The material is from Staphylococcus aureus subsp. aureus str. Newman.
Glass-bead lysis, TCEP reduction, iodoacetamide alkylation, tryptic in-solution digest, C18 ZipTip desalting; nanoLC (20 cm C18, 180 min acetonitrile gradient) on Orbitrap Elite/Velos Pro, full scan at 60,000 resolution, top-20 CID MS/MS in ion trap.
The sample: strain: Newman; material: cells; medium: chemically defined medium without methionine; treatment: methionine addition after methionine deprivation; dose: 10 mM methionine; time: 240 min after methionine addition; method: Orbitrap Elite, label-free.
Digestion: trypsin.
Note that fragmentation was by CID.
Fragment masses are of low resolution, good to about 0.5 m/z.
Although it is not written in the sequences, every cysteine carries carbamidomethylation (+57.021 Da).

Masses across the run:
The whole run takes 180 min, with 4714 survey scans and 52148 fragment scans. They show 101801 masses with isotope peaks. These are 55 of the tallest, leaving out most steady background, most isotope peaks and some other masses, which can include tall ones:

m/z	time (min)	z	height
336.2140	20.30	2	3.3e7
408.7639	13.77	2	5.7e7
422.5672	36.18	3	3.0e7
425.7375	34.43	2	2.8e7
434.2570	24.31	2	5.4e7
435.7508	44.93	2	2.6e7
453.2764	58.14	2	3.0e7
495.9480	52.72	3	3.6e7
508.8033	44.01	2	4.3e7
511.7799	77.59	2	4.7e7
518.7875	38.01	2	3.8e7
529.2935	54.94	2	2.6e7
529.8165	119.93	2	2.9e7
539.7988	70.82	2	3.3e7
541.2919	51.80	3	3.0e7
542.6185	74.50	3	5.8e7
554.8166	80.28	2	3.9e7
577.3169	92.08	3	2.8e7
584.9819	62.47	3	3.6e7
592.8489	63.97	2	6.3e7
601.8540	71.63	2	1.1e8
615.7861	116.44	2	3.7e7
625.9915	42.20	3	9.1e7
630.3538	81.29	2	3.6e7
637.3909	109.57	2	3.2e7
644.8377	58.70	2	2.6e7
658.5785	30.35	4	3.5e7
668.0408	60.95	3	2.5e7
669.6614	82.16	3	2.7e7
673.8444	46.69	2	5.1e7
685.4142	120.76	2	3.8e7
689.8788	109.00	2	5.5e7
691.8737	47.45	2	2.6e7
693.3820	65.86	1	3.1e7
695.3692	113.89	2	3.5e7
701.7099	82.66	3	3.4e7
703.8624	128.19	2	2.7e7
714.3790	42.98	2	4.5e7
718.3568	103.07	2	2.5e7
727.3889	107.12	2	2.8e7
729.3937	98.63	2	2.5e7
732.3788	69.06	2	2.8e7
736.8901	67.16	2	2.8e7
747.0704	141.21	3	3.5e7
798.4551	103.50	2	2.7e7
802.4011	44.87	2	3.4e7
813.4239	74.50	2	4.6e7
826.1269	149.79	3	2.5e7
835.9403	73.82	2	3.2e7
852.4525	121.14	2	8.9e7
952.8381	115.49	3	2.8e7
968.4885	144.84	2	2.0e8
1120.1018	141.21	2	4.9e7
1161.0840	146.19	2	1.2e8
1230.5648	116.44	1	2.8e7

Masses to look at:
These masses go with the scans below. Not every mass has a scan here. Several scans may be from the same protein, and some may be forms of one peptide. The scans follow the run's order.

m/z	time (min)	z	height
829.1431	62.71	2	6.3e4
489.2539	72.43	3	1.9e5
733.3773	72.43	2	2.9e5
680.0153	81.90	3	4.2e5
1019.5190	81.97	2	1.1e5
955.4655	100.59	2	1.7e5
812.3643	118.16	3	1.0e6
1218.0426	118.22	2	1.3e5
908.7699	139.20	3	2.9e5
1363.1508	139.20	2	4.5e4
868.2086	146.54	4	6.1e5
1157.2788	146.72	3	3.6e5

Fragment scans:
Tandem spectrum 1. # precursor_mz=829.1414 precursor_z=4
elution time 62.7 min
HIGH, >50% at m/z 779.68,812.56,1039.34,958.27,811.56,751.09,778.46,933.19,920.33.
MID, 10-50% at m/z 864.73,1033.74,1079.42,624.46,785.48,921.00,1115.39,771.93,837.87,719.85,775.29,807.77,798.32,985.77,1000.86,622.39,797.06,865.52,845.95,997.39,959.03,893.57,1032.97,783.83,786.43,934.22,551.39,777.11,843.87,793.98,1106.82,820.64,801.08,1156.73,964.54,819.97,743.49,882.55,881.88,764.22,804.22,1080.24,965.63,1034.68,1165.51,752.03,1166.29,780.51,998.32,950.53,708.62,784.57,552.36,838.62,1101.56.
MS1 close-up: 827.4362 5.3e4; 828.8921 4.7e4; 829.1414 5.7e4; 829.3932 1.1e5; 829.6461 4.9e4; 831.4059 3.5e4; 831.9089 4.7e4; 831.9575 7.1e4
Call: VVDKLDDQATAYEHGDIVIEHADGEKCER with an M+1 precursor
Chance of being right: 98%
Could also be: none found
Protein: Isoleucine--tRNA ligase (ileS, A6QG93)
Fragment annotation:
y6	778.46
y7	893.57
y8	964.54
y9	1101.56
y15^2	864.73
y16^2	933.19
y17^2	997.39
y18^2	1079.42
y24^3	920.33
b7	785.48
b17^3	624.46
b18^2	985.77
b20^2	1106.82
b7 M+1	786.43

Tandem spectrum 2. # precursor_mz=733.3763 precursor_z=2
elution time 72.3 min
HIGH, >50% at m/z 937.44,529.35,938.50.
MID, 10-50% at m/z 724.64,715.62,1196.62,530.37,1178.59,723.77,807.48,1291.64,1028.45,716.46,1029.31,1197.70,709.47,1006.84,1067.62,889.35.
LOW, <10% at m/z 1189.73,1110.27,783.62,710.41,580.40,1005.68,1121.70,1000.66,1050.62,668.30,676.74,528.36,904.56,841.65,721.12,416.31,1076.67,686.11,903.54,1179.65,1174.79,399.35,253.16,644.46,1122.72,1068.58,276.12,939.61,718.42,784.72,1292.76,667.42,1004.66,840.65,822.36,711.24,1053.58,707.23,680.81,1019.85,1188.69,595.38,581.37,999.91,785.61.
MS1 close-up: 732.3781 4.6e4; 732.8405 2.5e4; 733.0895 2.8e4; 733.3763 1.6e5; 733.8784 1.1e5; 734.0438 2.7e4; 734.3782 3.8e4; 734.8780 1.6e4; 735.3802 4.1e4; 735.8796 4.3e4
Call: LREEMYDIAGLR
Chance of being right: 99%
Could also be: none found
Protein: GTP diphosphokinase (NWMN_0876, A0A0H3KBW0)
Fragment annotation:
y4	416.31
y5	529.35
y6	644.46
y7	807.48
y8	938.50
y9	1067.62
y10	1196.62
b4	528.36
b6	822.36
b7	937.44
b8	1050.62
b9	1121.70
b10	1178.59
b11	1291.64
b2-NH3	253.16
precursor-H2O^2	724.64
y5 M+1	530.37
y8 M+1	939.61
y9 M+1	1068.58
b9 M+1	1122.72
y10 M+1	1197.70
b11 M+1	1292.76

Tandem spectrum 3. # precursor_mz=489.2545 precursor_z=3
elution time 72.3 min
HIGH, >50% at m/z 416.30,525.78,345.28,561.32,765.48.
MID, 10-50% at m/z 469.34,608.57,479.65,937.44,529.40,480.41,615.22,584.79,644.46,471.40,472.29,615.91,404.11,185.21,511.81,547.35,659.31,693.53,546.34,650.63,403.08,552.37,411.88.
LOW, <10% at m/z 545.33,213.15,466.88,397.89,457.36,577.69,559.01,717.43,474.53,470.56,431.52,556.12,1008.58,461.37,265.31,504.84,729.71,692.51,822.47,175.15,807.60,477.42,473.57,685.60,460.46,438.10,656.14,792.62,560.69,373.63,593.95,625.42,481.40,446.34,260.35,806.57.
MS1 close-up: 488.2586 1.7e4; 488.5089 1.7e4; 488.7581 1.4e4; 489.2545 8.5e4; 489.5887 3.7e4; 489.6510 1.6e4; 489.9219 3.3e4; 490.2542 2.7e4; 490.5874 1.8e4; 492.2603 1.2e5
Same neutral mass as scan 2, in a different charge state and at about the same time. Shared peaks include that scan's b6, b7, y4, y5, y6 and y7.
Call: LREEMYDIAGLR
Chance of being right: 99%
Could also be: none found
Protein: GTP diphosphokinase (NWMN_0876, A0A0H3KBW0)
Fragment annotation:
y1	175.15
y3	345.28
y4	416.30
y5	529.40
y6	644.46
y7	807.60
y7^2	404.11
b5	659.31
b6	822.47
b6^2	411.88
b7	937.44
b7^2	469.34
b8^2	525.78
b9^2	561.32
b9-H2O^2	552.37

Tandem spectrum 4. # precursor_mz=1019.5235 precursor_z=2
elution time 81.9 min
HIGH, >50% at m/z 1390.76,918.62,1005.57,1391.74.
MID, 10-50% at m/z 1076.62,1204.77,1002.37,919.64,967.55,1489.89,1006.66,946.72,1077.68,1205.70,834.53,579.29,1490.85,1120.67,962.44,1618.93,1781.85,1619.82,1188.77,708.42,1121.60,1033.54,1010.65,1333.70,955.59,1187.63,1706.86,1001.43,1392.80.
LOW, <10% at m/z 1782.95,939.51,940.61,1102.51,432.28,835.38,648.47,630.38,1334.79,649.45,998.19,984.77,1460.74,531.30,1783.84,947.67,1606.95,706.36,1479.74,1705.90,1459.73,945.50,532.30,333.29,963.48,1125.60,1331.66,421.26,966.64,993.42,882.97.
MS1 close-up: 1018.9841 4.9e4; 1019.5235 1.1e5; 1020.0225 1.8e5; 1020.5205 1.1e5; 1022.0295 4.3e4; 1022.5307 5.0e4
Call: KQYEVGEQASPIEFVTGR
Chance of being right: 90%
Could also be: none found
Protein: GTP diphosphokinase (NWMN_0876, A0A0H3KBW0)
Fragment annotation:
y3	333.29
y4	432.28
y5	579.29
y6	708.42
y8	918.62
y9	1005.57
y10	1076.62
y11	1204.77
y12	1333.70
y13	1390.76
y14	1489.89
y15	1618.93
y16	1781.85
y17^2	955.59
b5	648.47
b7	834.53
b8	962.44
b9	1033.54
b10	1120.67
b13	1459.73
b14	1606.95
b15	1705.90
y11-NH3	1187.63
y17-H2O^2	946.72
b4-H2O	531.30
b5-H2O	630.38
b8-NH3	945.50
b10-H2O	1102.51
precursor-H2O^2	1010.65
b7 M+1	835.38
y8 M+1	919.64
b8 M+1	963.48
y9 M+1	1006.66
y10 M+1	1077.68
b10 M+1	1121.60
y11 M+1	1205.70
y12 M+1	1334.79
y13 M+1	1391.74
b13 M+1	1460.74
y14 M+1	1490.85
y15 M+1	1619.82
y16 M+1	1782.95

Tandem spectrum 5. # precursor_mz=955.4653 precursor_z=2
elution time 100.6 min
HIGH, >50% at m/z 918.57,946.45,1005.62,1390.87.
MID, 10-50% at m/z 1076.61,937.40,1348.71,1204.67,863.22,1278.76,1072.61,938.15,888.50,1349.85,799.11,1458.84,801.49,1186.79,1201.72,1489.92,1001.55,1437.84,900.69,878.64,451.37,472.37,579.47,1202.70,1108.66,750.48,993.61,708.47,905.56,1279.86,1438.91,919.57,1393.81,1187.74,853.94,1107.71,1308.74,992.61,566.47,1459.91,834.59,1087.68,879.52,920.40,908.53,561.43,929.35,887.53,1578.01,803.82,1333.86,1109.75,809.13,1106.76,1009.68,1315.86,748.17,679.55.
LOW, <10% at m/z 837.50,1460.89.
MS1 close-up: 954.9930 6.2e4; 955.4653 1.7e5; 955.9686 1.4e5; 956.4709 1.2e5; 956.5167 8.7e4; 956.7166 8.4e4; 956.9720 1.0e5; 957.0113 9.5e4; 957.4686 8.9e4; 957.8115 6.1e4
Compared with scan 4, the neutral mass is about 128.12 Da lighter. The peaks in common include that scan's y6, y8, y9, y10, y11, y12, y13 and y14. Shifted by that mass: scan 4's b9 to 905.56 (b8 here), b10 to 992.61 (b9 here).
Call: QYEVGEQASPIEFVTGR
Chance of being right: 99%
Could also be: none found
Protein: GTP diphosphokinase (NWMN_0876, A0A0H3KBW0)
Fragment annotation:
y5	579.47
y6	708.47
y8	918.57
y9	1005.62
y10	1076.61
y11	1204.67
y12	1333.86
y13	1390.87
y14	1489.92
b8	905.56
b9	992.61
y5-H2O	561.43
b8-H2O	887.53
b8-NH3	888.50
b10-NH3	1072.61
precursor-H2O^2	946.45
y8 M+1	919.57

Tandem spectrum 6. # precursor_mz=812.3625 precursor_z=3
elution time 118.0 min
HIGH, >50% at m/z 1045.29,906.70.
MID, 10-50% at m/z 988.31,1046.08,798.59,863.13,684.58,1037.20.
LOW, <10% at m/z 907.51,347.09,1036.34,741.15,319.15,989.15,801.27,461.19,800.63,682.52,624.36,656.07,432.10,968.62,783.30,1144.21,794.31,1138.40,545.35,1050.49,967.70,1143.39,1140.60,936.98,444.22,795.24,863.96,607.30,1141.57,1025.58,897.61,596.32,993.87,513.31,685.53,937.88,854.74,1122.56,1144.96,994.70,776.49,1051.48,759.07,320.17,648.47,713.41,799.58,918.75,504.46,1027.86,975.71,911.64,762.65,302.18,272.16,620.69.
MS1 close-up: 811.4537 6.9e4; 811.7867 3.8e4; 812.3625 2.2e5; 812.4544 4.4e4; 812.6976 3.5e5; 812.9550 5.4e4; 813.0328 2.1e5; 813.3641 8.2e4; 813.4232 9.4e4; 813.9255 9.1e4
Call: CWNYSEDLGAVDELTHLCPR
Chance of being right: 99%
Could also be: none found
Protein: Isoleucine--tRNA ligase (ileS, A6QG93)
Fragment annotation:
y3	432.10
y4	545.35
y5	682.52
y6	783.30
y8	1025.58
y8^2	513.31
y9	1140.60
y11^2	656.07
y12^2	684.58
y13^2	741.15
y14^2	798.59
y15^2	863.13
y16^2	906.70
y17^2	988.31
y18^2	1045.29
b2	347.09
b3	461.19
b4	624.36
b3-NH3	444.22
b8-H2O	1050.49
a2	319.15
y18-H2O^2 or y18-NH3^2	1036.34
b8-H2O M+1	1051.48

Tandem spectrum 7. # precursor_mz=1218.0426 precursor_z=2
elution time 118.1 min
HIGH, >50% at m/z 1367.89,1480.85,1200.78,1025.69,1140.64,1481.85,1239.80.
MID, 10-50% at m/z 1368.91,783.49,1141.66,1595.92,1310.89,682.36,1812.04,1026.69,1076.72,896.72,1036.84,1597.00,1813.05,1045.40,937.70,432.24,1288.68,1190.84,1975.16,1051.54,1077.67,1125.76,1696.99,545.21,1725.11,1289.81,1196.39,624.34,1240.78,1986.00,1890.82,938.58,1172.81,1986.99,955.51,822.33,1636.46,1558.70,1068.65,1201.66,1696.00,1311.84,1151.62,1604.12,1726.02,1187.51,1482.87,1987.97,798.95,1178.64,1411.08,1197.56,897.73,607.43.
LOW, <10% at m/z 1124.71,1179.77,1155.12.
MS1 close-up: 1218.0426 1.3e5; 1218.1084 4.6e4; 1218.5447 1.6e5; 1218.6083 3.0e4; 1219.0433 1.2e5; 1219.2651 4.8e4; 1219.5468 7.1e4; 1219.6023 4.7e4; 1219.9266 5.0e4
The same neutral mass as scan 6, in a different charge state and at about the same time. The peaks in common include that scan's b4, y3, y5, y6, y8, y9 and y18^2.
Call: CWNYSEDLGAVDELTHLCPR
Chance of being right: 99%
Could also be: none found
Protein: Isoleucine--tRNA ligase (ileS, A6QG93)
Fragment annotation:
y3	432.24
y5	682.36
y6	783.49
y7	896.72
y8	1025.69
y9	1140.64
y10	1239.80
y11	1310.89
y12	1367.89
y13	1480.85
y14	1595.92
y15	1725.11
y16	1812.04
y17	1975.16
y18^2	1045.40
b4	624.34
b7	955.51
b8	1068.65
b16	1890.82
b4-NH3	607.43
b6-H2O	822.33
b8-NH3	1051.54
b10-H2O	1178.64
b17-H2O	1986.00
y7 M+1	897.73
y8 M+1	1026.69
y9 M+1	1141.66
b10-H2O M+1	1179.77
y10 M+1	1240.78
y11 M+1	1311.84
y12 M+1	1368.91
y13 M+1	1481.85
y14 M+1	1597.00
y15 M+1	1726.02
y16 M+1	1813.05

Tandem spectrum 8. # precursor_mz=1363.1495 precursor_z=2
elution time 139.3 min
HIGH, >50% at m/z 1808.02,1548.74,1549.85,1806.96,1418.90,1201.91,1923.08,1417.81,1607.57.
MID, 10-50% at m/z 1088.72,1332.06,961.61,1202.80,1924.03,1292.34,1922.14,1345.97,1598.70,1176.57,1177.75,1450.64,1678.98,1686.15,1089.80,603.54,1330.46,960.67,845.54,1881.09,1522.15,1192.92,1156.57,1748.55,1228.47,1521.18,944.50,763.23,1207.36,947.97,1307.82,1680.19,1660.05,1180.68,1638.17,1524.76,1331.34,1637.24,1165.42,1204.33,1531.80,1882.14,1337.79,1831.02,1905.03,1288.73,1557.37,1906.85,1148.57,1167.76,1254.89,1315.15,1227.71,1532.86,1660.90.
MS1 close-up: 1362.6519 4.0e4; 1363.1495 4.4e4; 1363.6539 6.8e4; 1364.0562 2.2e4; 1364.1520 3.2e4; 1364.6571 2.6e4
Call: AAEAAYLLDEEMSEIKDEIQEAQK with an M+1 precursor
Chance of being right: 50%
Could also be: AAEAAYLLDEEMSEIKDEIQ[Deamidated]EAQK (20%); AAEAAYLLDEEMSEIKDEIQEAQ[Deamidated]K (20%)
Protein: GTP diphosphokinase (NWMN_0876, A0A0H3KBW0)
Fragment annotation, assuming the first:
y5	603.54
y7	845.54
y8	960.67
y9	1088.72
y10	1201.91
y12	1417.81
y13	1548.74
y15	1806.96
y16	1922.14
y16^2	961.61
b11	1176.57
b12	1307.82
y13-NH3	1531.80
y16-NH3	1905.03
a11	1148.57
y9 M+1	1089.80
y10 M+1	1202.80
y12 M+1	1418.90
y13-NH3 M+1	1532.86
y13 M+1	1549.85
y16 M+1	1923.08

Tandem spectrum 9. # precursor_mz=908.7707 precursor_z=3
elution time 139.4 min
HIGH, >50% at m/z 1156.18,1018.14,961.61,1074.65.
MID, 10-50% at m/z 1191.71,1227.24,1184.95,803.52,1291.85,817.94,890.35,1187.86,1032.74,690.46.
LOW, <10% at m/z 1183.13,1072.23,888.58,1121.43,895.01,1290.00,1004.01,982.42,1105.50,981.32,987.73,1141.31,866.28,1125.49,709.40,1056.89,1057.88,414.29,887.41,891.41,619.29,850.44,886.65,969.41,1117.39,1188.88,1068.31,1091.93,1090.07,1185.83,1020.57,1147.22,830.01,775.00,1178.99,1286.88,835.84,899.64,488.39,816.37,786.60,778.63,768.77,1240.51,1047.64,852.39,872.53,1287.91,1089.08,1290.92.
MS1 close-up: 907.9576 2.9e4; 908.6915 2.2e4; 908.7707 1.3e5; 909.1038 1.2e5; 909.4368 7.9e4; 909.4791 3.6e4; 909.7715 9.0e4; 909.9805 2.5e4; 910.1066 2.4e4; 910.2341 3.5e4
Call: AAEAAYLLDEEMSEIKDEIQEAQK
Chance of being right: 99%
Could also be: none found
Protein: GTP diphosphokinase (NWMN_0876, A0A0H3KBW0)
Fragment annotation:
y12^2	709.40
y13^2	775.00
y16^2	961.61
y17^2	1018.14
y18^2	1074.65
y19^2	1156.18
y20^2	1191.71
y21^2	1227.24
y22^2	1291.85
b5	414.29
b7	690.46
b8	803.52
b10	1047.64
b20^2	1125.49
b23^2	1290.00
y15-H2O^2	895.01

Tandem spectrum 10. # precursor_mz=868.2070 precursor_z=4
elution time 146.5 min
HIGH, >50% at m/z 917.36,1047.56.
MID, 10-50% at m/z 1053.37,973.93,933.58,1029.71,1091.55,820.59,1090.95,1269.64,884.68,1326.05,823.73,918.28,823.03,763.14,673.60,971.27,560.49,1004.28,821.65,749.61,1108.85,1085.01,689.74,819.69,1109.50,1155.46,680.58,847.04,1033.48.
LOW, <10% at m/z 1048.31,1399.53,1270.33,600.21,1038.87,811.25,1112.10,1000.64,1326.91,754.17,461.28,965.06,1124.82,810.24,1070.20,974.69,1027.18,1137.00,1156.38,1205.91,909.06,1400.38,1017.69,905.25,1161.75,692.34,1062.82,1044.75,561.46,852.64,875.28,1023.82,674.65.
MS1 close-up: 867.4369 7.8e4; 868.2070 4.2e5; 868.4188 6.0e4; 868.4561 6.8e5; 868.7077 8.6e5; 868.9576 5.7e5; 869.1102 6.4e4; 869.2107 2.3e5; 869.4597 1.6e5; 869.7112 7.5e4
Call: VTIASNDKFNASEFLTSFDALHQLFIVSQVK
Chance of being right: 99%
Could also be: none found
Protein: Isoleucine--tRNA ligase (ileS, A6QG93)
Fragment annotation:
y4	461.28
y5	560.49
y6	673.60
y7	820.59
y10^2	600.21
y13^2	749.61
y14^2	823.03
y16^2	917.36
y17^2	973.93
y18^2	1047.56
y19^2	1112.10
y20^2	1155.46
y26^3	1000.64
y28^3	1053.37
y29^3	1090.95
b11	1161.75
b13^2	689.74
b14^2	763.14
b15^2	819.69
b24^2	1326.05
b25^2	1399.53
b26^3	971.27
b27^3	1004.28
b30^3	1108.85
y8 or b25^3	933.58
y5 M+1	561.46
y6 M+1	674.65
y7 M+1	821.65

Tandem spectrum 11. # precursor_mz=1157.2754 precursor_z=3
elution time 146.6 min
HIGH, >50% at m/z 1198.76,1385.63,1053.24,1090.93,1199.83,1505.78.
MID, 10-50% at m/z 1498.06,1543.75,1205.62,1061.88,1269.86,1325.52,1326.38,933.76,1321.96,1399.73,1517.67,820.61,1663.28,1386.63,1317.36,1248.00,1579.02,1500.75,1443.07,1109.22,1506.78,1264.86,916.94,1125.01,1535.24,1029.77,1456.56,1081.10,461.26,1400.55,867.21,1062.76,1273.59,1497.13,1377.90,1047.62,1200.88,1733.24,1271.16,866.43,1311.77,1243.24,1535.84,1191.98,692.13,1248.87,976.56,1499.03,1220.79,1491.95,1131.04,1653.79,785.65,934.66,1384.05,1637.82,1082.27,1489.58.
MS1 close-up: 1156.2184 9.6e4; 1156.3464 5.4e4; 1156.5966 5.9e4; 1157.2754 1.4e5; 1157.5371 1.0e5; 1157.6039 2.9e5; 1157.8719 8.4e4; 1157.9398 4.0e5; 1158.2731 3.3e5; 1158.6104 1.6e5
The same neutral mass as scan 10, in a different charge state and at about the same time. The peaks in common include scan 10's y4, y7, y16^2 and y28^3.
Call: VTIASNDKFNASEFLTSFDALHQLFIVSQVK
Chance of being right: 99%
Could also be: none found
Protein: Isoleucine--tRNA ligase (ileS, A6QG93)
Fragment annotation:
y4	461.26
y7	820.61
y8	933.76
y9	1061.88
y10	1198.76
y11	1311.77
y12^2	692.13
y13	1498.06
y15^2	866.43
y16^2	916.94
y22^2	1248.00
y24^2	1385.63
y25^2	1443.07
y27^2	1543.75
y28^2	1579.02
y28^3	1053.24
b9	976.56
b13	1377.90
b15	1637.82
b30-H2O^2	1653.79
a12	1220.79
y29^3 or b10	1090.93
y8 M+1	934.66
y9 M+1	1062.76
y10 M+1	1199.83
y13 M+1	1499.03

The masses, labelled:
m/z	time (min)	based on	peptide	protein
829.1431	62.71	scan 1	VVDKLDDQATAYEHGDIVIEHADGEKCER with an M+1 precursor	ileS
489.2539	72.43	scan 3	LREEMYDIAGLR	GTP diphosphokinase (A0A0H3KBW0)
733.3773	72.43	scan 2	LREEMYDIAGLR	GTP diphosphokinase (A0A0H3KBW0)
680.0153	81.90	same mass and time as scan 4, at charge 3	KQYEVGEQASPIEFVTGR	GTP diphosphokinase (A0A0H3KBW0)
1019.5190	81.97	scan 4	KQYEVGEQASPIEFVTGR	GTP diphosphokinase (A0A0H3KBW0)
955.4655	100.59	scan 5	QYEVGEQASPIEFVTGR	GTP diphosphokinase (A0A0H3KBW0)
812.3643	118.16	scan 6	CWNYSEDLGAVDELTHLCPR	ileS
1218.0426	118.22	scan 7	CWNYSEDLGAVDELTHLCPR	ileS
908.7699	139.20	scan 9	AAEAAYLLDEEMSEIKDEIQEAQK	GTP diphosphokinase (A0A0H3KBW0)
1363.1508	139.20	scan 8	AAEAAYLLDEEMSEIKDEIQEAQK with an M+1 precursor (uncertain)	GTP diphosphokinase (A0A0H3KBW0)
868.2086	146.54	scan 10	VTIASNDKFNASEFLTSFDALHQLFIVSQVK	ileS
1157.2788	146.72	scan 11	VTIASNDKFNASEFLTSFDALHQLFIVSQVK	ileS

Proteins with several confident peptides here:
- Scans 1, 6, 7, 10 and 11: 3 peptides of Isoleucine--tRNA ligase (ileS, A6QG93). These scans cover residues 829-908 of its 917 residues.
- Scans 2, 3, 4, 5, 8 and 9: 4 peptides of GTP diphosphokinase (NWMN_0876, A0A0H3KBW0). These scans cover residues 27-44, 65-76 and 175-198 of its 211 residues.